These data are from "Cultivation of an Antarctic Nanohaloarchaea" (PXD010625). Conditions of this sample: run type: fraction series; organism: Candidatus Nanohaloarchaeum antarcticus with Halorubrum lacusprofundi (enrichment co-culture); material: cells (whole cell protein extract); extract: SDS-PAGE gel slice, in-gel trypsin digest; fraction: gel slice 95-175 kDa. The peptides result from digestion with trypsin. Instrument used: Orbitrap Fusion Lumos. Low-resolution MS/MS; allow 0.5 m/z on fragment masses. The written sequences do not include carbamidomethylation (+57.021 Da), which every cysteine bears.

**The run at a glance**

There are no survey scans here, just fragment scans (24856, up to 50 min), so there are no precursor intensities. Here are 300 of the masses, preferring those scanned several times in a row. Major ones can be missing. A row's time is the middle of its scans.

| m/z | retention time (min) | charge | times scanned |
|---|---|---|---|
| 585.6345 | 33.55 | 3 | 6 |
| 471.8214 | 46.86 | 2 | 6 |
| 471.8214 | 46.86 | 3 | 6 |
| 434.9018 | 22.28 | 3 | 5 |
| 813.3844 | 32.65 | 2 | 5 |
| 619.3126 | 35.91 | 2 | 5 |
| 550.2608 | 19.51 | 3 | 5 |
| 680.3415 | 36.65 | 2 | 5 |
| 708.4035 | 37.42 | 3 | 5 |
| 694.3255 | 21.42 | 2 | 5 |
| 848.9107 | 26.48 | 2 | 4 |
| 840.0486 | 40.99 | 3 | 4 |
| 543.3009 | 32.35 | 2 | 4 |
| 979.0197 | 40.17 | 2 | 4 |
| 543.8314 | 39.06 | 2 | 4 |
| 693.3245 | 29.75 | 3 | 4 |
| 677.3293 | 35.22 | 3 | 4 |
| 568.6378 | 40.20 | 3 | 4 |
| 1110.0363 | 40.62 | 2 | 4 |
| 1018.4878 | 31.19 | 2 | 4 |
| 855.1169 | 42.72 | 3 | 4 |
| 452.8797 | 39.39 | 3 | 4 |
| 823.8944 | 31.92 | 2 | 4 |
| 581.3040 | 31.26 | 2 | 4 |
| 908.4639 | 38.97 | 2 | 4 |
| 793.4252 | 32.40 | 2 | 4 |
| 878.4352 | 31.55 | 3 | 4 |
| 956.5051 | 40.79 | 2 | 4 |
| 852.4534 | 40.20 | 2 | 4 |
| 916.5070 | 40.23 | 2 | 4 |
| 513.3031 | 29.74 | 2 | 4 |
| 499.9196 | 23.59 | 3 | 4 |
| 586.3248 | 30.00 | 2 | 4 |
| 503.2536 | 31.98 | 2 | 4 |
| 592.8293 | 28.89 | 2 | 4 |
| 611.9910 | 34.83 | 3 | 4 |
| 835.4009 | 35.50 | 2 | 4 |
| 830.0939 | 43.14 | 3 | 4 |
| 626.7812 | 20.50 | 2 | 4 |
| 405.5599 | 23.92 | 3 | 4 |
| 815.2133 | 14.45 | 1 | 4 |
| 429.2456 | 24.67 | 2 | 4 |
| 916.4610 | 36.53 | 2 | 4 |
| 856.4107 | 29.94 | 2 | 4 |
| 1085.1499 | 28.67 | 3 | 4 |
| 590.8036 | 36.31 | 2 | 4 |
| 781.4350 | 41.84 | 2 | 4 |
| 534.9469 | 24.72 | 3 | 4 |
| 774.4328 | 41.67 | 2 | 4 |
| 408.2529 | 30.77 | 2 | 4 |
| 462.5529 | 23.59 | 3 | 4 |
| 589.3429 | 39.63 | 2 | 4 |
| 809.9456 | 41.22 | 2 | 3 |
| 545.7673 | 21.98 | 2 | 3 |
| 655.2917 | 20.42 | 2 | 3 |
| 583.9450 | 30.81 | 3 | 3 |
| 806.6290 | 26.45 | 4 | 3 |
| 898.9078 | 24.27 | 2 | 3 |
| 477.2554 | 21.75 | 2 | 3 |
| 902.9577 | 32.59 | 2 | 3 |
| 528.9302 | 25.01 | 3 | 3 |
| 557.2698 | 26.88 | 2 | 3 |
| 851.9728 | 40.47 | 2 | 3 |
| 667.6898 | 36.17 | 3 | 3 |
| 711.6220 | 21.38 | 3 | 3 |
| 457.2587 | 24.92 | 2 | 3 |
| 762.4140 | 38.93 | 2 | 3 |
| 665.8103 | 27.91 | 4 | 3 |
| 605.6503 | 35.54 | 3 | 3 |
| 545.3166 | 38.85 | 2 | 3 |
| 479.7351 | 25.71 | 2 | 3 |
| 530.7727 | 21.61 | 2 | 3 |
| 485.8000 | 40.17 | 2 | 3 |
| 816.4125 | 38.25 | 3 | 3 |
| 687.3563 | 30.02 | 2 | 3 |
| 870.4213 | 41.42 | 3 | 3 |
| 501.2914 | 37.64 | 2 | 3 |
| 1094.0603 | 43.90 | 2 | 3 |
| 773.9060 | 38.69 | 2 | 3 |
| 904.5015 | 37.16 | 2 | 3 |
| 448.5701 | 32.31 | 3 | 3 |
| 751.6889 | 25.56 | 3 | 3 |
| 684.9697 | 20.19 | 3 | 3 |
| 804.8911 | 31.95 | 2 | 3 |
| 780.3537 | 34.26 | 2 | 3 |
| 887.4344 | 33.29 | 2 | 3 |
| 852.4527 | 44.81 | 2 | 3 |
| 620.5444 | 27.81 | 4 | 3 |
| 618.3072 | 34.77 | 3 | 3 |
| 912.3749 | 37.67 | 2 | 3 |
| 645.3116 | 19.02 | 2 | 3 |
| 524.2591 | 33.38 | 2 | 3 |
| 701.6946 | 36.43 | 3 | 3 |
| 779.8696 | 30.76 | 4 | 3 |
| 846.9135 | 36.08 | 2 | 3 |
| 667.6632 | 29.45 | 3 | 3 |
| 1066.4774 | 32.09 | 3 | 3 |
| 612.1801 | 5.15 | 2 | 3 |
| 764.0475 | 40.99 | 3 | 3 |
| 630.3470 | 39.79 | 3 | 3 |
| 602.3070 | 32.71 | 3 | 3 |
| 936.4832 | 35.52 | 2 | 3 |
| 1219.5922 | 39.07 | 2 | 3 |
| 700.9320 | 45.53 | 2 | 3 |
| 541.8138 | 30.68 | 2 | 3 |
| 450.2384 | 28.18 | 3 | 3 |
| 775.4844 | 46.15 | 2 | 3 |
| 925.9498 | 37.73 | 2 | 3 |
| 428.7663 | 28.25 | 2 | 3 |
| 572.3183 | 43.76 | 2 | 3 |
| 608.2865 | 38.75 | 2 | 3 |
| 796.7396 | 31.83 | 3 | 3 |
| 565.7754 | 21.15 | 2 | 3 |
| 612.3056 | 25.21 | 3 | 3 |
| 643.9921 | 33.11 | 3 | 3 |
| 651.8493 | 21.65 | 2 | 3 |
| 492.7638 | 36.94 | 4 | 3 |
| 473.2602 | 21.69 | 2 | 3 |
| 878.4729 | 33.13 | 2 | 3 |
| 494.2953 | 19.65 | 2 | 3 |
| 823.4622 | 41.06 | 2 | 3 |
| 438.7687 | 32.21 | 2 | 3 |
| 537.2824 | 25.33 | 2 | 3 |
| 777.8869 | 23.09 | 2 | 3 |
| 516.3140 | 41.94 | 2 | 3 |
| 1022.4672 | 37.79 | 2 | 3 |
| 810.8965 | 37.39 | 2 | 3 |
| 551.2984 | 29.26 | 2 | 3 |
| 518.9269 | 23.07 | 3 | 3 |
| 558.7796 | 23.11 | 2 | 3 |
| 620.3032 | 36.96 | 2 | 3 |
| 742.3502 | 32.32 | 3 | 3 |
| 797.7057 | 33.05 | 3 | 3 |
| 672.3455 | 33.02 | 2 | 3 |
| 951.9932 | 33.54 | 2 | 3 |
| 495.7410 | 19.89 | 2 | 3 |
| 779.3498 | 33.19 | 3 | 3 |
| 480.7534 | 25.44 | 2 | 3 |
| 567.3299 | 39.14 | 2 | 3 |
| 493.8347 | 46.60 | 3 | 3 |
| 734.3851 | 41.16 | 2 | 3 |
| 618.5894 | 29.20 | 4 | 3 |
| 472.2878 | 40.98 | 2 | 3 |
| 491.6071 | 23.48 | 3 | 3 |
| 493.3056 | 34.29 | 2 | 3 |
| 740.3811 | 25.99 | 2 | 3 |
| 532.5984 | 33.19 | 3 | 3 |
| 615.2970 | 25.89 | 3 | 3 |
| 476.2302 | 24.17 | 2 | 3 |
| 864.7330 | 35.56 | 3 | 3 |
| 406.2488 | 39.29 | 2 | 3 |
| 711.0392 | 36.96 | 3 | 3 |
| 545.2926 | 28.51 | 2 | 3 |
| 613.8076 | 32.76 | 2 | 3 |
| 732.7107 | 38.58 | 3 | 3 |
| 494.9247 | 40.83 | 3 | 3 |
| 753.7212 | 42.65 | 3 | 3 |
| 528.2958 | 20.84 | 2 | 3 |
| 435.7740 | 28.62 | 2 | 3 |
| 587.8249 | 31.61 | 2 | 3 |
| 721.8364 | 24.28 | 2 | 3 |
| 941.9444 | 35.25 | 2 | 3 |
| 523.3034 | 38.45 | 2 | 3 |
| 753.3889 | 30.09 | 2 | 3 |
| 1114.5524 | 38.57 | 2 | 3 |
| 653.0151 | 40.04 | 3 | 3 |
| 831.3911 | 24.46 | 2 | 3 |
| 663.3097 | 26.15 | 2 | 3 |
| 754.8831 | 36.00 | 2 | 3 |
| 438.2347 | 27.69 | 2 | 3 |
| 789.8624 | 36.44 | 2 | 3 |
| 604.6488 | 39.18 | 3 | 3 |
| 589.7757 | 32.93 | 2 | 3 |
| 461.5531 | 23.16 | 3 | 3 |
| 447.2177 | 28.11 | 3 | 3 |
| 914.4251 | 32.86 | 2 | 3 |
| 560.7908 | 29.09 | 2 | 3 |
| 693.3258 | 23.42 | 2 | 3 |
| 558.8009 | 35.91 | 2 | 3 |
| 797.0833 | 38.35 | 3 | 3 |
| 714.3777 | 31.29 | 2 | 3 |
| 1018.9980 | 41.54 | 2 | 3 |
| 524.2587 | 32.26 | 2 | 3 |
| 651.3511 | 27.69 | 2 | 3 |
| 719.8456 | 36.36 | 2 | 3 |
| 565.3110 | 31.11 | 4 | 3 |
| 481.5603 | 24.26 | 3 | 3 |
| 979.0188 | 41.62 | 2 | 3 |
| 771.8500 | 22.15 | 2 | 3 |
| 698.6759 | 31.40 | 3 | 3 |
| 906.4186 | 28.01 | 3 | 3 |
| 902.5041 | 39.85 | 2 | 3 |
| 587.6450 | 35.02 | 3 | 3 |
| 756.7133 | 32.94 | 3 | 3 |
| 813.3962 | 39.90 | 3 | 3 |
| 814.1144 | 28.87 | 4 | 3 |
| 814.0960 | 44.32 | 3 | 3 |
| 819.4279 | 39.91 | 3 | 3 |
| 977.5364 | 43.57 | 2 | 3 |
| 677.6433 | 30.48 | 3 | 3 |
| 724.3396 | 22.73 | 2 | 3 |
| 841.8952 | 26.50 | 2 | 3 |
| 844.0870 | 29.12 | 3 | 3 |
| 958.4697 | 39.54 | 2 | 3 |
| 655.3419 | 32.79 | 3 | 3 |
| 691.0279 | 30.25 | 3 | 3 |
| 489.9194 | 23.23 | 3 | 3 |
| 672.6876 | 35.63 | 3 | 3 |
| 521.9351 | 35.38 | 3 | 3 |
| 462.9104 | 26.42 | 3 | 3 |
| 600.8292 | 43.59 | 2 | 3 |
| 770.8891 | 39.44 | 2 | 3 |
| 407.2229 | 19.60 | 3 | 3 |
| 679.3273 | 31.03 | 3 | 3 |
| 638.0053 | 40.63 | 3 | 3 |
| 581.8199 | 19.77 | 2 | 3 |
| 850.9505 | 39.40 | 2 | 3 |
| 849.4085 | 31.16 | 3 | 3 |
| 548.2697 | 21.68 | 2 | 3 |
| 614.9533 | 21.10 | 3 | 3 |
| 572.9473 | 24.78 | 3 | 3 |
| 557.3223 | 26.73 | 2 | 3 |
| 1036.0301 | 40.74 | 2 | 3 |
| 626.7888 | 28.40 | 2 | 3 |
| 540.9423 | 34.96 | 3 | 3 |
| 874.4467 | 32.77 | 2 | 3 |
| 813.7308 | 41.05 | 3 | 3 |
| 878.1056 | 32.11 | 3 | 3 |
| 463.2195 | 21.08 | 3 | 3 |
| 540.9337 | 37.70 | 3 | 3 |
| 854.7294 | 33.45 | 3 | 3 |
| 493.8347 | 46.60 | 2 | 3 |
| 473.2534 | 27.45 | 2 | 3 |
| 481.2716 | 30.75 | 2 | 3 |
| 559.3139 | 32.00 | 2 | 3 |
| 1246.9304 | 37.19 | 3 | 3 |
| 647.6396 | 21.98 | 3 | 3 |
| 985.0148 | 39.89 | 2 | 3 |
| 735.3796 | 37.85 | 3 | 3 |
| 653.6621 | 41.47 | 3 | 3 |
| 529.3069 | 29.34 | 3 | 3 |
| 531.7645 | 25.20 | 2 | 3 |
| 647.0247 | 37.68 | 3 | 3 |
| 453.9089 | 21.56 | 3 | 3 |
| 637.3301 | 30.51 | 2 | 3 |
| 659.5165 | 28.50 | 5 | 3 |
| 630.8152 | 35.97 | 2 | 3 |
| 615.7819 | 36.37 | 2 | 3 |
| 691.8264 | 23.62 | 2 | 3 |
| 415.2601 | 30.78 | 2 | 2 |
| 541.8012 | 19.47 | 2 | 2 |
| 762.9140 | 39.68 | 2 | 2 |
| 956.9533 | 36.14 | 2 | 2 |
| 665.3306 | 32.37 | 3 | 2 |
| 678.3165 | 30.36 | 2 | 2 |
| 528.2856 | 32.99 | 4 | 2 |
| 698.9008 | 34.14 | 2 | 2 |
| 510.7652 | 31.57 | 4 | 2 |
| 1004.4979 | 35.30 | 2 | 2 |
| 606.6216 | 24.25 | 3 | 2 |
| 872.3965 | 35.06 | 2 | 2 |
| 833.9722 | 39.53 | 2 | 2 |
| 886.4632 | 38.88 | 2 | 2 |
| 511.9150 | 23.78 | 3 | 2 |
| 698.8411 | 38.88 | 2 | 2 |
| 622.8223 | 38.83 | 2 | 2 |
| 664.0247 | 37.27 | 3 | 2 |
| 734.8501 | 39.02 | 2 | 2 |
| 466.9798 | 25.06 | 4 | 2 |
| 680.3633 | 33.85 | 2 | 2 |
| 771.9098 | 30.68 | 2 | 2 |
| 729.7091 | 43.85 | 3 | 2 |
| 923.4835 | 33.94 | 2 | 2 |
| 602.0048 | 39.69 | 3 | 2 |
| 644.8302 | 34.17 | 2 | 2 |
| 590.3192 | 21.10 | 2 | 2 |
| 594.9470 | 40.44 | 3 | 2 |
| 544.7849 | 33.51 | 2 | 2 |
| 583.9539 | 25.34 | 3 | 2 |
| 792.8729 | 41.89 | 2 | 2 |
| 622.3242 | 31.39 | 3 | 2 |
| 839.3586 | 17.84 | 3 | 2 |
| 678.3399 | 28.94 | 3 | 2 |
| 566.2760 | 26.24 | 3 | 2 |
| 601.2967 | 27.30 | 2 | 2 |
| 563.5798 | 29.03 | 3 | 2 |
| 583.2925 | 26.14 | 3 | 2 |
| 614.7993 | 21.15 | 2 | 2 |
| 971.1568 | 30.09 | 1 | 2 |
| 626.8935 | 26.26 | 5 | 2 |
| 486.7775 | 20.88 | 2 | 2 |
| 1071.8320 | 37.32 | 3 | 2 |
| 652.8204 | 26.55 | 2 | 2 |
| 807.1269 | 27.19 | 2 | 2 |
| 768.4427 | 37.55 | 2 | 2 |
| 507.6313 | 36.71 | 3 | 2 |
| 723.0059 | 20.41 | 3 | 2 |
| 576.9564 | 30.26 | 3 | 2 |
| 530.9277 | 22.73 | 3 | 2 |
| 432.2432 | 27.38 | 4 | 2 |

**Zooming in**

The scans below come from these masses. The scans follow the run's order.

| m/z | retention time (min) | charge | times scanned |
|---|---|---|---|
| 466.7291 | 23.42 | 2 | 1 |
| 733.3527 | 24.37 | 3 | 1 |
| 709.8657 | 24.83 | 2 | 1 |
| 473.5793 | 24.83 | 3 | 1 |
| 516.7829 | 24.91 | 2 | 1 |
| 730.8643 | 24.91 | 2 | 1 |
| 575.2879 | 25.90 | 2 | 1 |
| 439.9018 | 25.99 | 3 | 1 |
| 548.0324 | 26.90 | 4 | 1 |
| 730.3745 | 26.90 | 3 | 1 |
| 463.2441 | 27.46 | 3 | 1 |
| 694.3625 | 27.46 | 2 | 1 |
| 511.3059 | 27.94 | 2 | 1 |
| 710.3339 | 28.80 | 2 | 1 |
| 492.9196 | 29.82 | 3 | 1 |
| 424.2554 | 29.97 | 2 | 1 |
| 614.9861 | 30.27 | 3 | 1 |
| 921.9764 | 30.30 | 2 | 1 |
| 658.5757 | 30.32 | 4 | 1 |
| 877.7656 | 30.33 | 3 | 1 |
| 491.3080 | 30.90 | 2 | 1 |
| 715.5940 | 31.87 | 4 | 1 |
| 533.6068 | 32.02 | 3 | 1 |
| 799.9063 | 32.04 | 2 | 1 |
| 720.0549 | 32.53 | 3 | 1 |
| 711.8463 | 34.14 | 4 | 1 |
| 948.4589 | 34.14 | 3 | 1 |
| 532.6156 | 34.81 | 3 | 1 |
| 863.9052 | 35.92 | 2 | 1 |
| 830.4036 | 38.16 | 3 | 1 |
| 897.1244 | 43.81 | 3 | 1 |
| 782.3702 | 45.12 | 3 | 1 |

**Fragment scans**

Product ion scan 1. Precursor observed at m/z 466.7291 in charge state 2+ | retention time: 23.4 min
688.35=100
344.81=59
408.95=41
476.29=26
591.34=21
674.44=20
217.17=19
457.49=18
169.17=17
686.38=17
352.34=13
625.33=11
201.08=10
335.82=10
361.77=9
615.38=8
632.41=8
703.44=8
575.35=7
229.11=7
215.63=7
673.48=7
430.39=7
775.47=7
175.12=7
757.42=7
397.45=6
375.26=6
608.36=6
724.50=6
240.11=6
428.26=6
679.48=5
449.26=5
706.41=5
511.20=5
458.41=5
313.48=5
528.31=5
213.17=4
Assignment: LMPDTAER [firm, 98%]
Peak identities:
  175.12 y1+
  217.17 a2+
  335.82 y6-H2O++
  344.81 y6++
  375.26 y3+
  476.29 y4+
  591.34 y5+
  688.35 y6+

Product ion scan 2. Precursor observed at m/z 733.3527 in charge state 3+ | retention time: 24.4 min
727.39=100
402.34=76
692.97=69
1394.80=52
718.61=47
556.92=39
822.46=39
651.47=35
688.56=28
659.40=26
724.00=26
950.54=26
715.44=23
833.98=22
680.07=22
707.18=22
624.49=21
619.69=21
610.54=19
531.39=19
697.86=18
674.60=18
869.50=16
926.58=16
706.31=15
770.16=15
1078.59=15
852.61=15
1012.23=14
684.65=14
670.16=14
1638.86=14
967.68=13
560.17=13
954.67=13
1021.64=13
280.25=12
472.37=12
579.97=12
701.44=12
Assignment: MRRDEDTTNQQYQALTAR with an M+1 precursor [firm, 99%]
Peak identities:
  280.25 b4++
  402.34 b6++
  531.39 y5+
  560.17 b9++
  579.97 b14+++
  624.49 b10++
  651.47 b16+++
  659.40 y6+
  688.56 b11++
  697.86 y12++
  727.39 p-H2O+++
  770.16 b12++
  822.46 y7+
  833.98 b13++
  869.50 b14++
  950.54 y8+
  967.68 b16-H2O++
  1012.23 b17++
  1078.59 y9+
  1394.80 y12+
  1638.86 y14+

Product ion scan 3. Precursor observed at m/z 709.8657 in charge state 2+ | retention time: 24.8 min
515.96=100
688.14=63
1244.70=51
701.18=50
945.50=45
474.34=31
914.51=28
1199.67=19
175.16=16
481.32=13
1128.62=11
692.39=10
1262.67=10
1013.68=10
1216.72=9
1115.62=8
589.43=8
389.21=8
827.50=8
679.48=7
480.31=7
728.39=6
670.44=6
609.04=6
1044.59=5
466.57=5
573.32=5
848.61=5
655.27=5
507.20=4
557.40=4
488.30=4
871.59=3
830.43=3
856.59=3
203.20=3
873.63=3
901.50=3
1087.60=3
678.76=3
Assignment: TTADVSVRDVAER [firm, 99%]
Peak identities:
  175.16 y1+ or a2+
  203.20 b2+
  389.21 b4+
  466.57 y8++
  474.34 y4+
  488.30 b5+
  515.96 y9++
  557.40 b6-H2O+
  573.32 y10++
  589.43 y5+
  609.04 y11++
  701.18 p-H2O++
  728.39 y6-NH3+
  827.50 y7-NH3+
  830.43 b8+
  914.51 y8-NH3+
  945.50 b9+
  1013.68 y9-NH3+
  1044.59 b10+
  1087.60 a11+
  1115.62 b11+
  1128.62 y10-NH3+
  1199.67 y11-NH3+
  1216.72 y11+
  1244.70 b12+

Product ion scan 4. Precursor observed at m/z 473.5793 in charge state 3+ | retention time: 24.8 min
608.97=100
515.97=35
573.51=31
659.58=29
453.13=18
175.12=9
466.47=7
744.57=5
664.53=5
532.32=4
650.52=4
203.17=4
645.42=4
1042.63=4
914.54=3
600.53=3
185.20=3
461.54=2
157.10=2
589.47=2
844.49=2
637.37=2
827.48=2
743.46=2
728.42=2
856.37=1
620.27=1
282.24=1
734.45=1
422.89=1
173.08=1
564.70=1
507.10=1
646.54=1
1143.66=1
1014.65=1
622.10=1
The same neutral mass as scan 3, at another charge and at about the same time. The peaks in common include that scan's b2+, y8++, y9++, y10++ and y11++.
Assignment: TTADVSVRDVAER [firm, 99%]
Peak identities:
  157.10 y1-H2O+
  175.12 y1+
  185.20 b2-H2O+
  203.17 b2+
  466.47 y8++
  515.97 y9++
  573.51 y10++
  608.97 y11++
  650.52 y12-H2O++
  659.58 y12++
  844.49 y7+
  914.54 y8-NH3+

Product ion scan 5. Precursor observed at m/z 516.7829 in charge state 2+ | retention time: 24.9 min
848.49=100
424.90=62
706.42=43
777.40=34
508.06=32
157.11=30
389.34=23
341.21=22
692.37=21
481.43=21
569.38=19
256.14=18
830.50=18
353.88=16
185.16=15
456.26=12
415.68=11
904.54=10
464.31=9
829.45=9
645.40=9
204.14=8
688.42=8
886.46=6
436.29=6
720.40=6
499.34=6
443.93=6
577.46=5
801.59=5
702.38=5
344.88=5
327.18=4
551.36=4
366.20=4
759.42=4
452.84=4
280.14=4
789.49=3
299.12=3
Assignment: ALVGHVDHGK [tentative, 50%]; or AVIGHVDHGK [speculative, 15%]; or AVLGHVDHGK [speculative, 5%]
Peak identities (top candidate):
  157.11 a2+
  185.16 b2+
  204.14 y2+
  256.14 a3+
  341.21 y3+ or b4+
  366.20 y7-H2O++
  424.90 y8++
  456.26 y4+
  481.43 y9++
  508.06 p-H2O++
  577.46 b6+
  692.37 y6+ or b7+
  829.45 b8+
  830.50 y8-H2O+
  848.49 y8+
  886.46 b9+

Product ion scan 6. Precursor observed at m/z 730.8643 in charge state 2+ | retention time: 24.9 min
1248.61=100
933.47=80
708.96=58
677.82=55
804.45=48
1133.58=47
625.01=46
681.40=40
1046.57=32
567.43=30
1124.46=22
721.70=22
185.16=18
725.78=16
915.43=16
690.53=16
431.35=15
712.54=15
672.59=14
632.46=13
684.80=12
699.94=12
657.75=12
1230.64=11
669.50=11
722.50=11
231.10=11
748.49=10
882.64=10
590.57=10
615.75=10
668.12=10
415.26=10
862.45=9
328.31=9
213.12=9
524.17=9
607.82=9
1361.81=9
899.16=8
Assignment: VLDSLEEEDKQR [firm, 99%]
Peak identities:
  185.16 a2+
  213.12 b2+
  328.31 b3+
  415.26 b4+
  431.35 y3+
  567.43 y9++
  625.01 y10++
  672.59 y11-H2O++
  681.40 y11++
  804.45 y6+
  915.43 b8+
  933.47 y7+
  1046.57 y8+
  1133.58 y9+
  1230.64 y10-H2O+
  1248.61 y10+
  1361.81 y11+

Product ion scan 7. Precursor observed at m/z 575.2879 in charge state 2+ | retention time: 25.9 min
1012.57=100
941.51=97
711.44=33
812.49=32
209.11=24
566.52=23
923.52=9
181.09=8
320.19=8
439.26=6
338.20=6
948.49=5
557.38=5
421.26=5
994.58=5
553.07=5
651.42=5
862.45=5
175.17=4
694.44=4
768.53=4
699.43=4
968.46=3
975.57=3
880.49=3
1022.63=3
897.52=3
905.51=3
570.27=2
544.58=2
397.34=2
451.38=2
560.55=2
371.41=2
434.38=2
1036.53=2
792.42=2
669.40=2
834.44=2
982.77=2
Assignment: HAETPYYLR [firm, 99%]
Peak identities:
  175.17 y1+
  181.09 a2+
  209.11 b2+
  320.19 b3-H2O+
  338.20 b3+
  421.26 b4-H2O+
  434.38 y3-NH3+
  439.26 b4+
  451.38 y3+
  566.52 p-H2O++
  694.44 y5-NH3+
  699.43 b6+
  711.44 y5+
  812.49 y6+
  834.44 a7+
  862.45 b7+
  923.52 y7-H2O+
  941.51 y7+
  975.57 b8+
  994.58 y8-H2O+
  1012.57 y8+

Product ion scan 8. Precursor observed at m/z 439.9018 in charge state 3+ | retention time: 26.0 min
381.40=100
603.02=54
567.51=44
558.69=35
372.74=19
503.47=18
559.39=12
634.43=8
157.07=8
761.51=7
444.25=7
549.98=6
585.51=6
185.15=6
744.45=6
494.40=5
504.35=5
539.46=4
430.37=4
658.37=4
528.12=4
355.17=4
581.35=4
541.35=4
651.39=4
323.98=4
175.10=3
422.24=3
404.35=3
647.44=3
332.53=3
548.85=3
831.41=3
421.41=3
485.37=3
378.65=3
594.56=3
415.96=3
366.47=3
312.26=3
Assignment: LAQEDPSFRVR [firm, 99%]
Peak identities:
  175.10 y1+
  185.15 b2+
  381.40 y6++
  430.37 y3+
  503.47 y8++
  559.39 y4-H2O+
  567.51 y9++
  603.02 y10++
  761.51 y6+

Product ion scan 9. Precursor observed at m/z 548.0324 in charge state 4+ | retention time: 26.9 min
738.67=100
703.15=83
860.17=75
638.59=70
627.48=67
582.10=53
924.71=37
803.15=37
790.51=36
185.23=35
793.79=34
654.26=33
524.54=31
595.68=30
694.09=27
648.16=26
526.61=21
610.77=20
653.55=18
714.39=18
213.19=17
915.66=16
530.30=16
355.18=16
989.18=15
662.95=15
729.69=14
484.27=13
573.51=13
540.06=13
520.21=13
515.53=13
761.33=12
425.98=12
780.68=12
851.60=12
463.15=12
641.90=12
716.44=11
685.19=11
Assignment: LVEENEAEIDEKYPNLKR [firm, 99%]
Peak identities:
  185.23 a2+
  213.19 b2+
  425.98 y10+++
  524.54 y8++
  530.30 y4+
  582.10 y9++
  627.48 y5+
  638.59 y10++
  694.09 y11-H2O++
  703.15 y11++
  714.39 b6+
  738.67 y12++
  790.51 y6+
  803.15 y13++
  860.17 y14++
  915.66 y15-H2O++
  924.71 y15++
  989.18 y16++

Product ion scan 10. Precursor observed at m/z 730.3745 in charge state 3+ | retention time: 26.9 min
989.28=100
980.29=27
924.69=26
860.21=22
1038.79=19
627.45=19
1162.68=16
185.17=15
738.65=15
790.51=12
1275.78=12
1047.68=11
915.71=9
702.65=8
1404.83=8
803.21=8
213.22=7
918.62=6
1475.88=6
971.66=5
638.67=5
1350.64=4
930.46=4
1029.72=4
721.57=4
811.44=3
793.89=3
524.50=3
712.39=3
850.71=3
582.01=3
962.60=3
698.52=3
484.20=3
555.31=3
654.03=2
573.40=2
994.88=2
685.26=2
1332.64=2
The same neutral mass as scan 9, at another charge and at about the same time. Recurring here: that scan's y9++, y10++, y11++, y12++, y13++, y14++, y15++ and y16++.
Assignment: LVEENEAEIDEKYPNLKR [firm, 99%]
Peak identities:
  185.17 a2+
  213.22 b2+
  524.50 y8++
  582.01 y9++
  627.45 y5+
  638.67 y10++
  702.65 y11++
  738.65 y12++
  790.51 y6+
  793.89 y13-H2O++
  803.21 y13++
  860.21 y14++
  915.71 y15-H2O++
  918.62 y7+
  924.69 y15++
  980.29 y16-H2O++
  989.28 y16++
  1038.79 y17++
  1047.68 y8+
  1162.68 y9+
  1275.78 y10+
  1404.83 y11+
  1475.88 y12+

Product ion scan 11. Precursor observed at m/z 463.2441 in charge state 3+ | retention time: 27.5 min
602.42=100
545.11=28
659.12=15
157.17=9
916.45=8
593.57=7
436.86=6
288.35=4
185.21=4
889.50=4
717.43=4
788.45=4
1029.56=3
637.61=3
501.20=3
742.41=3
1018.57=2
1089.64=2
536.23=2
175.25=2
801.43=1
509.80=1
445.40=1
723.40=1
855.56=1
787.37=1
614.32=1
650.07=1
Assignment: ALDSELRGEELR [firm, 99%]
Peak identities:
  157.17 a2+ or y1-H2O+
  175.25 y1+
  185.21 b2+
  288.35 y2+
  436.86 y7++
  501.20 y8++
  545.11 y9++
  593.57 y10-H2O++
  602.42 y10++
  659.12 y11++
  742.41 y6-NH3+

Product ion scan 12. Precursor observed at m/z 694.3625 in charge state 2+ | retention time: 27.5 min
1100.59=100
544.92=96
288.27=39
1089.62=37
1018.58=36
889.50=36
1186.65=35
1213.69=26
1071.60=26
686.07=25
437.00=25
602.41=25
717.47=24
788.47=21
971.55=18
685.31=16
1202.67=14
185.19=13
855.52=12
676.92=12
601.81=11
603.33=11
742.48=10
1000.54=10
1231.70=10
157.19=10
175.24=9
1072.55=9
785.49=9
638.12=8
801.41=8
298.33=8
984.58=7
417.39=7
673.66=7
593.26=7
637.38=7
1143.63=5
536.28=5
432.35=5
The same neutral mass as scan 11, in a different charge state and at about the same time. Recurring here: that scan's b2+, y1+, y2+, y7++, y9++ and y10++.
Assignment: ALDSELRGEELR [firm, 99%]
Peak identities:
  157.19 a2+ or y1-H2O+
  175.24 y1+
  185.19 b2+
  288.27 y2+
  417.39 y3+
  437.00 y7++
  544.92 y9++
  593.26 y10-H2O++
  602.41 y10++
  603.33 y5+
  685.31 p-H2O++
  742.48 y6-NH3+
  785.49 b7+
  855.52 y7-NH3+
  971.55 b9+
  984.58 y8-NH3+
  1071.60 y9-NH3+
  1072.55 y9-NH3+ M+1
  1100.59 b10+
  1186.65 y10-NH3+
  1213.69 b11+

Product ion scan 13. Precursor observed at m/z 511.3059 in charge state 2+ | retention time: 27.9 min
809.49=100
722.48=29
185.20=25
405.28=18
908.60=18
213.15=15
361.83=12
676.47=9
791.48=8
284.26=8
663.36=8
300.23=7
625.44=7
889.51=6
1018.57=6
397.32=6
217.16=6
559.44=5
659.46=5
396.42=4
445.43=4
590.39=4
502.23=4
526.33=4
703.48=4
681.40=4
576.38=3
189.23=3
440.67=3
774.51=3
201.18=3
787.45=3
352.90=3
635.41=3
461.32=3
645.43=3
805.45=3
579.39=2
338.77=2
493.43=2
Assignment: IVSPDILHK [firm, 99%]
Peak identities:
  185.20 a2+
  213.15 b2+
  284.26 y2+
  300.23 b3+
  361.83 y6++
  405.28 y7++
  493.43 y4-NH3+
  722.48 y6+
  791.48 y7-H2O+
  809.49 y7+
  908.60 y8+

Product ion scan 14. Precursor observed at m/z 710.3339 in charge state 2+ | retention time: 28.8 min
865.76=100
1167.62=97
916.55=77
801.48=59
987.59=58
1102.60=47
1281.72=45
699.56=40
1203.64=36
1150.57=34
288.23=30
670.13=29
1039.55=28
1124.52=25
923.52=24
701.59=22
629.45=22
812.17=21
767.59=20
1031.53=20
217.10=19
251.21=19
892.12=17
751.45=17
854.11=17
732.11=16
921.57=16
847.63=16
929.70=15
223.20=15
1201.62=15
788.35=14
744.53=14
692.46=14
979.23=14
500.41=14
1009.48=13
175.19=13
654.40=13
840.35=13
Assignment: none found

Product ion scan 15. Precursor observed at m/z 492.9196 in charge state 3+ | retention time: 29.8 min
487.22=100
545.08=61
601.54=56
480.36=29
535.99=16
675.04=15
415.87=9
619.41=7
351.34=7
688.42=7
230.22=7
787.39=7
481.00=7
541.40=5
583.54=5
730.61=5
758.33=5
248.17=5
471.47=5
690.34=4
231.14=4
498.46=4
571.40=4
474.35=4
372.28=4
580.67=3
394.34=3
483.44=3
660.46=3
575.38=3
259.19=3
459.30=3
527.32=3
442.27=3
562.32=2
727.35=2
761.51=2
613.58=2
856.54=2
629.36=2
Assignment: QFLEEEIEGARR [firm, 98%]
Peak identities:
  248.17 a2+
  351.34 y6++
  415.87 y7++
  442.27 y4-NH3+
  459.30 y4+
  480.36 y8++
  487.22 p-H2O+++
  535.99 y9-H2O++
  545.08 y9++
  601.54 y10++
  629.36 b5-H2O+
  675.04 y11++

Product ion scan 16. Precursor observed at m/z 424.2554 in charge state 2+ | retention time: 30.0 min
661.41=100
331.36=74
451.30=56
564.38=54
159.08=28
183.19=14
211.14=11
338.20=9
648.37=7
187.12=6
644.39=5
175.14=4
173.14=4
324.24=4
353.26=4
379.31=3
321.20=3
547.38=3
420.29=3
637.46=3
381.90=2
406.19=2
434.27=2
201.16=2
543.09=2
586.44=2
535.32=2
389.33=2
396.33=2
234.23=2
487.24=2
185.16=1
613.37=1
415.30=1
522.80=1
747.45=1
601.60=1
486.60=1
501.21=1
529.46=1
Assignment: SVPLIYR [good, 95%]
Peak identities:
  159.08 a2+
  175.14 y1+
  187.12 b2+
  321.20 y2-NH3+
  331.36 y5++
  338.20 y2+
  379.31 b4-H2O+
  434.27 y3-NH3+
  451.30 y3+
  547.38 y4-NH3+
  564.38 y4+
  644.39 y5-NH3+
  661.41 y5+

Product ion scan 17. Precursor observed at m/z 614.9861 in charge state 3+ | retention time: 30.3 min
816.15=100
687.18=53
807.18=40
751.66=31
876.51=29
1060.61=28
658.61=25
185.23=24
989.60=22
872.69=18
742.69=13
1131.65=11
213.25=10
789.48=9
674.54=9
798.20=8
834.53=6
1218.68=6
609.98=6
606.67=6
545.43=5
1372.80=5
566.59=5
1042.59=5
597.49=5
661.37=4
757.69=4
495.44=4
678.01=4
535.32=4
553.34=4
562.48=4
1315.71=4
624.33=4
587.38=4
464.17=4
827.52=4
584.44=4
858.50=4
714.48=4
Assignment: VIEEGPSAALSDELREK [firm, 99%]
Peak identities:
  185.23 a2+
  213.25 b2+
  495.44 y8++
  545.43 y4+
  566.59 y10++
  609.98 y11++
  658.61 y12++
  674.54 y5+
  678.01 y13-H2O++
  687.18 y13++
  742.69 y14-H2O++
  751.66 y14++
  789.48 y6+
  807.18 y15-H2O++
  816.15 y15++
  858.50 y7-H2O+
  872.69 y16++
  876.51 y7+
  989.60 y8+
  1042.59 y9-H2O+
  1060.61 y9+
  1131.65 y10+
  1218.68 y11+
  1315.71 y12+
  1372.80 y13+

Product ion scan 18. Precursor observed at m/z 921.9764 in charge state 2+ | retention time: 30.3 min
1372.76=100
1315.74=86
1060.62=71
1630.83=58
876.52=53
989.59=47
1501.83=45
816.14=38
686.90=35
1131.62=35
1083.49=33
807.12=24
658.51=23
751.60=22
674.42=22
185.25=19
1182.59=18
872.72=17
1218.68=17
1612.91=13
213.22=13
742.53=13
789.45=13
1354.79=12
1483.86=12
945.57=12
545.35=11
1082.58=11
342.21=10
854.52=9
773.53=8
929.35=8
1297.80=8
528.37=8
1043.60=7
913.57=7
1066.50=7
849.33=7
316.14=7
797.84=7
Same neutral mass as scan 17, in a different charge state and at about the same time. Shared peaks include scan 17's y11+, y12+, y12++, y13+, y13++, y14++, y15++ and y16++.
Assignment: VIEEGPSAALSDELREK [firm, 99%]
Peak identities:
  185.25 a2+
  213.22 b2+
  342.21 b3+
  545.35 y4+
  658.51 y12++
  674.42 y5+
  686.90 y13++
  742.53 y14-H2O++
  751.60 y14++
  789.45 y6+
  807.12 y15-H2O++
  816.14 y15++
  854.52 b9+
  872.72 y16++
  876.52 y7+
  989.59 y8+
  1043.60 y9-NH3+
  1060.62 y9+
  1131.62 y10+
  1218.68 y11+
  1297.80 y12-H2O+
  1315.74 y12+
  1354.79 y13-H2O+
  1372.76 y13+
  1483.86 y14-H2O+
  1501.83 y14+
  1612.91 y15-H2O+
  1630.83 y15+

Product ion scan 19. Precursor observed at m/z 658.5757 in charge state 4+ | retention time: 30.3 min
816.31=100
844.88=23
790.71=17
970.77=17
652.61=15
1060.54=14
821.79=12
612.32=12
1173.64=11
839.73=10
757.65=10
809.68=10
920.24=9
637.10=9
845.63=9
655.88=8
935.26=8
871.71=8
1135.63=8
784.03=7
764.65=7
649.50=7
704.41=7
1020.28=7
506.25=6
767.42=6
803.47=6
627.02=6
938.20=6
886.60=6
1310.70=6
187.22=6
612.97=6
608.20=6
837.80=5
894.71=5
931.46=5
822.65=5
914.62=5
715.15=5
Assignment: VSPGDHVTCVGVLHIEQVEQGNEK [firm, 99%]
Peak identities:
  187.22 b2+
  652.61 b13-H2O++
  655.88 y11++
  704.41 y6+
  764.65 y20+++
  790.71 y14++
  803.47 y7+
  844.88 y23+++
  920.24 y16++
  931.46 y8+
  970.77 y17++
  1060.54 y9+
  1173.64 y10+
  1310.70 y11+

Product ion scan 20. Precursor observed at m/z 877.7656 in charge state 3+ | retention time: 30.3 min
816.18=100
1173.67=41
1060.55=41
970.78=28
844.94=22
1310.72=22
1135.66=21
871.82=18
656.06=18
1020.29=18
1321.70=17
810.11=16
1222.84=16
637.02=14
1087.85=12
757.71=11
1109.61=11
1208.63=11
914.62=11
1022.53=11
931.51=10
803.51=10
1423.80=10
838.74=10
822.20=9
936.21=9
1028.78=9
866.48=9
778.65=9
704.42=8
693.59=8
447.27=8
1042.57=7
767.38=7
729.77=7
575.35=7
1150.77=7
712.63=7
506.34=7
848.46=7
Same neutral mass as scan 19, in a different charge state and at about the same time. The peaks in common include scan 19's y7+, y8+, y9+, y10+, y11+, y11++, y17++ and y23+++.
Assignment: VSPGDHVTCVGVLHIEQVEQGNEK [firm, 99%]
Peak identities:
  447.27 y4+
  656.06 y11++
  704.42 y6+
  712.63 y12++
  803.51 y7+
  816.18 y22+++
  844.94 y23+++
  871.82 p-H2O+++
  931.51 y8+
  970.78 y17++
  1020.29 y18++ or b19-H2O++
  1042.57 y9-H2O+
  1060.55 y9+
  1109.61 b11+
  1173.67 y10+
  1208.63 b12+
  1310.72 y11+
  1321.70 b13+
  1423.80 y12+

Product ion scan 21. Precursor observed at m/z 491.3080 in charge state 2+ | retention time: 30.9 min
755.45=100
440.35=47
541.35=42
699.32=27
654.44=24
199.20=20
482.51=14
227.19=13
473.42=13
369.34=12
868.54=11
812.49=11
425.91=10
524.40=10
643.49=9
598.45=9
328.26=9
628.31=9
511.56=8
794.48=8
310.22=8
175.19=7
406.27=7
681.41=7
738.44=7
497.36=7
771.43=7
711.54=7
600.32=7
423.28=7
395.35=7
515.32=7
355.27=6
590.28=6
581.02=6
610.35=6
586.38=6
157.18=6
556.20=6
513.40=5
Assignment: LLTLTPAPR [firm, 99%]
Peak identities:
  157.18 y1-H2O+
  175.19 y1+
  199.20 a2+
  227.19 b2+
  310.22 b3-H2O+
  328.26 b3+
  369.34 y7-H2O++
  425.91 y8-H2O++
  440.35 y4+
  482.51 p-H2O++
  524.40 b5-H2O+
  541.35 y5+
  654.44 y6+
  738.44 y7-NH3+
  755.45 y7+
  868.54 y8+

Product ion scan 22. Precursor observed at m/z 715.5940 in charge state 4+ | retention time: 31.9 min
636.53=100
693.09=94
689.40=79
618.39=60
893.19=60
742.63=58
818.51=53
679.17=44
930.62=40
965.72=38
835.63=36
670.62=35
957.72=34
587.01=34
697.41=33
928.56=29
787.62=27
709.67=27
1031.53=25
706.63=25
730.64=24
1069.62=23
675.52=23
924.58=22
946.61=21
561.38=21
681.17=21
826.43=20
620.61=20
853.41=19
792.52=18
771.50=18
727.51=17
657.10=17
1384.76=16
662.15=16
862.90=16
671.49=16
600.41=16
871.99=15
Assignment: AGHDDRLPYM(ox)VIVGEDEQEAGTVSVR [good, 90%]
Peak identities:
  561.38 y5+
  587.01 b10++
  600.41 y6-H2O+
  618.39 y6+
  636.53 b11++
  689.40 y7+
  693.09 b12++
  742.63 b13++
  818.51 y8+
  826.43 b15-H2O++
  835.63 b15++
  862.90 b24+++
  893.19 b16++
  928.56 y9-H2O+
  946.61 y9+
  957.72 b17++
  1384.76 b12+

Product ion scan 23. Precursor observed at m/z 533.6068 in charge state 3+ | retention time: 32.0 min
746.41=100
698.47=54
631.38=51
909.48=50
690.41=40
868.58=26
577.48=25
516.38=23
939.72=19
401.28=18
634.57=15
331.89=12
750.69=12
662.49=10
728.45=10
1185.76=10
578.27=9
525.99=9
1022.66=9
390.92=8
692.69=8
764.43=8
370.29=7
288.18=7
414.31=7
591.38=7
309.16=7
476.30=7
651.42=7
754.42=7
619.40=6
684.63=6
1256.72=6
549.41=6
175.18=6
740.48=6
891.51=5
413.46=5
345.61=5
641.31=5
Assignment: VDKAYLYDDDLLR [firm, 99%]
Peak identities:
  175.18 y1+
  288.18 y2+
  345.61 b6++
  401.28 y3+
  414.31 b4+
  516.38 y4+
  549.41 a5+
  577.48 b5+
  631.38 y5+
  690.41 b6+
  728.45 y6-H2O+
  746.41 y6+
  750.69 y12++
  891.51 y7-H2O+
  909.48 y7+
  1022.66 y8+
  1185.76 y9+
  1256.72 y10+

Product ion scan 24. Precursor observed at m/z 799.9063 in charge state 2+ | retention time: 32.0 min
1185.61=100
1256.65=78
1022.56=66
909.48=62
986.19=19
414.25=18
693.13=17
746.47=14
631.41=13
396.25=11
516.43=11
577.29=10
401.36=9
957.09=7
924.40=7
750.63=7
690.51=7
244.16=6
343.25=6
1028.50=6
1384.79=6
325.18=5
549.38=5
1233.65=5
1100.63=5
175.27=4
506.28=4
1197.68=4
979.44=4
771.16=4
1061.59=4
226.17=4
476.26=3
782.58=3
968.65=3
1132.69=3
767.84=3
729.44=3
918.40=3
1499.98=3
Same neutral mass as scan 23, in a different charge state and at about the same time. Recurring here: scan 23's y4+, y5+, y6+, y7+, y8+, y9+, y10+ and y12++.
Assignment: VDKAYLYDDDLLR [firm, 99%]
Peak identities:
  175.27 y1+
  325.18 b3-H2O+
  343.25 b3+
  396.25 b4-H2O+
  401.36 y3+
  414.25 b4+
  516.43 y4+
  549.38 a5+
  577.29 b5+
  631.41 y5+
  690.51 b6+
  693.13 y11++
  729.44 y6-NH3+
  746.47 y6+
  750.63 y12++
  909.48 y7+
  968.65 b8+
  1022.56 y8+
  1185.61 y9+
  1256.65 y10+
  1384.79 y11+

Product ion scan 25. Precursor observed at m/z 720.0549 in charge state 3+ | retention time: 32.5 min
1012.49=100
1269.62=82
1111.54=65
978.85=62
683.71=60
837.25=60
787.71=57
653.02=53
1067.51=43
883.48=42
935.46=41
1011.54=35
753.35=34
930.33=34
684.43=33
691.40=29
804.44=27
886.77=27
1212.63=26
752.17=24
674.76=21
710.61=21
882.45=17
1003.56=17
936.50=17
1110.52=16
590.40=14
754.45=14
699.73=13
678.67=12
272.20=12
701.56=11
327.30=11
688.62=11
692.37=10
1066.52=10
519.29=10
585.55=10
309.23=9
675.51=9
Assignment: TTPSVVAFADDGERLVGKPAK [good, 90%]
Peak identities:
  272.20 a3+
  653.02 y19+++
  678.67 y13++
  752.17 y14++
  787.71 y15++
  837.25 y16++
  886.77 y17++
  930.33 y18++
  978.85 y19++

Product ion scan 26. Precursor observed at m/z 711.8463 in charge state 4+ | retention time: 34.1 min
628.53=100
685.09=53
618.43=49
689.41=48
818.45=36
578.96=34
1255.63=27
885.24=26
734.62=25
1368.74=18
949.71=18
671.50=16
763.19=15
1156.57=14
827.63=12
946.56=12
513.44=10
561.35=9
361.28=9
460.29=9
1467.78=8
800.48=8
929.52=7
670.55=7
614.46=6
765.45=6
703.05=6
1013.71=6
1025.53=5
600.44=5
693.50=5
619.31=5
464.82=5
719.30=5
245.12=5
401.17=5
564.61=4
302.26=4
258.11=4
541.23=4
Assignment: AGHDDRLPYMVIVGEDEQEAGTVSVR with an M+1 precursor [firm, 99%]
Peak identities:
  361.28 y3+
  460.29 y4+
  513.44 b9++
  561.35 y5+
  578.96 b10++
  600.44 y6-H2O+
  618.43 y6+
  619.31 y6+ M+1
  628.53 b11++
  671.50 y7-H2O+
  685.09 b12++
  689.41 y7+
  734.62 b13++
  763.19 b14++
  765.45 b7+
  800.48 y8-H2O+
  818.45 y8+
  827.63 b15++
  885.24 b16++
  929.52 y9-NH3+
  946.56 y9+
  949.71 b17++
  1013.71 b18++
  1025.53 b9+
  1156.57 b10+
  1255.63 b11+
  1368.74 b12+
  1467.78 b13+

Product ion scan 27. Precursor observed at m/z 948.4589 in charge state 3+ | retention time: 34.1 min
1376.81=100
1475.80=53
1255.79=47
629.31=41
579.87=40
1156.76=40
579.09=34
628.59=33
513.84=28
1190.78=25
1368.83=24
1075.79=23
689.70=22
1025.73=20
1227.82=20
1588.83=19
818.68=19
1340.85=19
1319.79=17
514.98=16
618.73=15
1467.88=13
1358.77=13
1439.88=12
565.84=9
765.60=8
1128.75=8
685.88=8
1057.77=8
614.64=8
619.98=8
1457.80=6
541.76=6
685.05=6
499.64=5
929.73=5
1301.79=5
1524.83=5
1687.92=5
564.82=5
Relative to scan 22, this peptide measures about 15.99 Da lighter. Shared peaks include scan 22's y6+, y7+ and y8+. Shifted by that mass, divided by the ion's charge: scan 22's b10++ to 579.09, b11++ to 628.59, b12+ to 1368.83, b12++ to 685.05.
Assignment: AGHDDRLPYMVIVGEDEQEAGTVSVR [good, 90%]
Peak identities:
  579.09 b10++
  618.73 y6+
  628.59 b11++
  685.05 b12++
  689.70 y7+
  765.60 b7+
  818.68 y8+
  929.73 y9-NH3+
  1025.73 b9+
  1057.77 y10-H2O+
  1075.79 y10+
  1128.75 a10+
  1156.76 b10+
  1190.78 y11+
  1227.82 a11+
  1255.79 b11+
  1301.79 y12-H2O+
  1319.79 y12+
  1340.85 a12+
  1368.83 b12+
  1376.81 y13+
  1457.80 y14-H2O+
  1467.88 b13+
  1475.80 y14+
  1524.83 b14+
  1588.83 y15+
  1687.92 y16+

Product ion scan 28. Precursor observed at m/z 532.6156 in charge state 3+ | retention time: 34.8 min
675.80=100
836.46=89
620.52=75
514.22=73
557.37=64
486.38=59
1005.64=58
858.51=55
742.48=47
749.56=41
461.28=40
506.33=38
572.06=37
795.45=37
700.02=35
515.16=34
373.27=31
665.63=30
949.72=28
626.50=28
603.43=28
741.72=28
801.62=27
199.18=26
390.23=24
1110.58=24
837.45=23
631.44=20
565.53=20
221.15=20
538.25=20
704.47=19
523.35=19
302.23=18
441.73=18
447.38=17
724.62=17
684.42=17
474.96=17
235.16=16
Assignment: LDQPHFGPFAITPR [firm, 99%]
Peak identities:
  373.27 y3+
  486.38 y4+
  557.37 y5+
  572.06 y10++
  603.43 b11-H2O++
  620.52 y11++
  684.42 y12++
  704.47 y6+
  795.45 b7+
  801.62 y7+
  858.51 y8+
  1005.64 y9+
  1110.58 b10+

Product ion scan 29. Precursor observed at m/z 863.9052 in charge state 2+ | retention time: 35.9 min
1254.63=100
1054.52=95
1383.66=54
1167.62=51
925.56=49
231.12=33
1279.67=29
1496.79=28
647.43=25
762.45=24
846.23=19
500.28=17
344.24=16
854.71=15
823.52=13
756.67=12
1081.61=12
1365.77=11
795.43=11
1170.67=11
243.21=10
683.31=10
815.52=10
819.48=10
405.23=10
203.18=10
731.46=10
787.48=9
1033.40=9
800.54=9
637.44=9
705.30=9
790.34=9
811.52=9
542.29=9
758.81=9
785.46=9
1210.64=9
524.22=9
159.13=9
Assignment: TELESIEYDLETER [firm, 99%]
Peak identities:
  203.18 a2+
  231.12 b2+
  344.24 b3+
  405.23 y3+
  542.29 b5-H2O+
  647.43 y5+
  762.45 y6+
  925.56 y7+
  1054.52 y8+
  1167.62 y9+
  1254.63 y10+
  1365.77 y11-H2O+
  1383.66 y11+
  1496.79 y12+

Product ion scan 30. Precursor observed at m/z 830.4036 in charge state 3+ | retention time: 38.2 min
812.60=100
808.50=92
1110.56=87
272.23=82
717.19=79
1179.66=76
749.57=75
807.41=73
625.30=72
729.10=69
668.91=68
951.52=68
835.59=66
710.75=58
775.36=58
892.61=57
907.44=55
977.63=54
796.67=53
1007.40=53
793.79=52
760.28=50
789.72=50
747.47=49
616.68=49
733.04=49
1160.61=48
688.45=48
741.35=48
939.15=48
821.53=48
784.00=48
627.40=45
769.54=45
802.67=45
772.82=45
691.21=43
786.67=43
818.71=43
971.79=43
Assignment: AAGAVLAYAEYTQGDDGPLSYVTR with an M+1 precursor [good, 90%]
Peak identities:
  625.30 y5+
  741.35 b15++
  786.67 y14++
  835.59 y7+
  892.61 y8+
  1007.40 y9+
  1179.66 y11+

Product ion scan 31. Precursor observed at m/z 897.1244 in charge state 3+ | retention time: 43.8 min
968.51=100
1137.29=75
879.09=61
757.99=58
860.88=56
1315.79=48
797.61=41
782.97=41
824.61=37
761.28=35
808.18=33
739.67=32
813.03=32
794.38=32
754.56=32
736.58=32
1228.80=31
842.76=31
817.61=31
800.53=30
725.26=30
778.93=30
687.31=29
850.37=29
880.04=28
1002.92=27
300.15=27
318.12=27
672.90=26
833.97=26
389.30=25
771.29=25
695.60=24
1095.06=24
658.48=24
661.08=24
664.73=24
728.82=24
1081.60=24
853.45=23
Assignment: DSDVPGISAESTTLSFLPLAHVFER with an M+1 precursor [good, 90%]
Peak identities:
  300.15 b3-H2O+
  318.12 b3+
  658.48 y11++
  687.31 y5+ or b14++
  771.29 b8+
  853.45 y7-H2O+
  860.88 b17++
  968.51 y8+
  1002.92 y18++
  1081.60 y9+
  1228.80 y10+
  1315.79 y11+

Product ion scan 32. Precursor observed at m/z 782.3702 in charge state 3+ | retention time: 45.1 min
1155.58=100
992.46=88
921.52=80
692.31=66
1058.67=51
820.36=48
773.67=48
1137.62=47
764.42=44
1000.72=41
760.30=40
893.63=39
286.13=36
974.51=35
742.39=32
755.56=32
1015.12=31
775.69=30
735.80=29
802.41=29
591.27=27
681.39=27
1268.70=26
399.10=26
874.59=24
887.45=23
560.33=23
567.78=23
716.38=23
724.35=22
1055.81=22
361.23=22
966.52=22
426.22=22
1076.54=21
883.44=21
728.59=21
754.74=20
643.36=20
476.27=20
Assignment: DGLLSFLDNTLYATQTDDEGR with an M+1 precursor [firm, 99%]
Peak identities:
  286.13 b3+
  361.23 y3+
  476.27 y4+
  591.27 y5+
  692.31 y6+
  742.39 y13++
  802.41 y7-H2O+
  820.36 y7+
  921.52 y8+
  992.46 y9+
  1076.54 b10+
  1155.58 y10+
  1268.70 y11+

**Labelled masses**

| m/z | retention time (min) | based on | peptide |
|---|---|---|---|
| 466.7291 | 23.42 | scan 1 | LMPDTAER |
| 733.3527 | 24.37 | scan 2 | MRRDEDTTNQQYQALTAR with an M+1 precursor |
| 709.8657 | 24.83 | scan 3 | TTADVSVRDVAER |
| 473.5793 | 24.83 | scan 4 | TTADVSVRDVAER |
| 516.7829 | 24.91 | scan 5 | ALVGHVDHGK (uncertain) |
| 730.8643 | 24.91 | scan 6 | VLDSLEEEDKQR |
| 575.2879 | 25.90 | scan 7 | HAETPYYLR |
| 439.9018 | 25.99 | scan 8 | LAQEDPSFRVR |
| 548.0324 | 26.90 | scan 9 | LVEENEAEIDEKYPNLKR |
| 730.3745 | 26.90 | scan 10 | LVEENEAEIDEKYPNLKR |
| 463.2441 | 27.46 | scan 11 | ALDSELRGEELR |
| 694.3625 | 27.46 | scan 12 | ALDSELRGEELR |
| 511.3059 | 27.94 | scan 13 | IVSPDILHK |
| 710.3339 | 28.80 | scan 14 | no label |
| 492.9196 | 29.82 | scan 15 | QFLEEEIEGARR |
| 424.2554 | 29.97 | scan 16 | SVPLIYR |
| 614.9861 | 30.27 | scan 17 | VIEEGPSAALSDELREK |
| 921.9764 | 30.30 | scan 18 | VIEEGPSAALSDELREK |
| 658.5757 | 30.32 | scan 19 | VSPGDHVTCVGVLHIEQVEQGNEK |
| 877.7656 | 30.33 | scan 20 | VSPGDHVTCVGVLHIEQVEQGNEK |
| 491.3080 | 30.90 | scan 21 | LLTLTPAPR |
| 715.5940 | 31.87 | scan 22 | AGHDDRLPYM(ox)VIVGEDEQEAGTVSVR |
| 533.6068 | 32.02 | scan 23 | VDKAYLYDDDLLR |
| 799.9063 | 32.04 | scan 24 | VDKAYLYDDDLLR |
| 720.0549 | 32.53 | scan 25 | TTPSVVAFADDGERLVGKPAK |
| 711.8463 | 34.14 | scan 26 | AGHDDRLPYMVIVGEDEQEAGTVSVR with an M+1 precursor |
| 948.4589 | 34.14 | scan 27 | AGHDDRLPYMVIVGEDEQEAGTVSVR |
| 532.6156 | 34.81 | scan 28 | LDQPHFGPFAITPR |
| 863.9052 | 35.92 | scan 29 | TELESIEYDLETER |
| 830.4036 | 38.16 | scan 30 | AAGAVLAYAEYTQGDDGPLSYVTR with an M+1 precursor |
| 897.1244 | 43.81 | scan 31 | DSDVPGISAESTTLSFLPLAHVFER with an M+1 precursor |
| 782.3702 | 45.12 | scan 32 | DGLLSFLDNTLYATQTDDEGR with an M+1 precursor |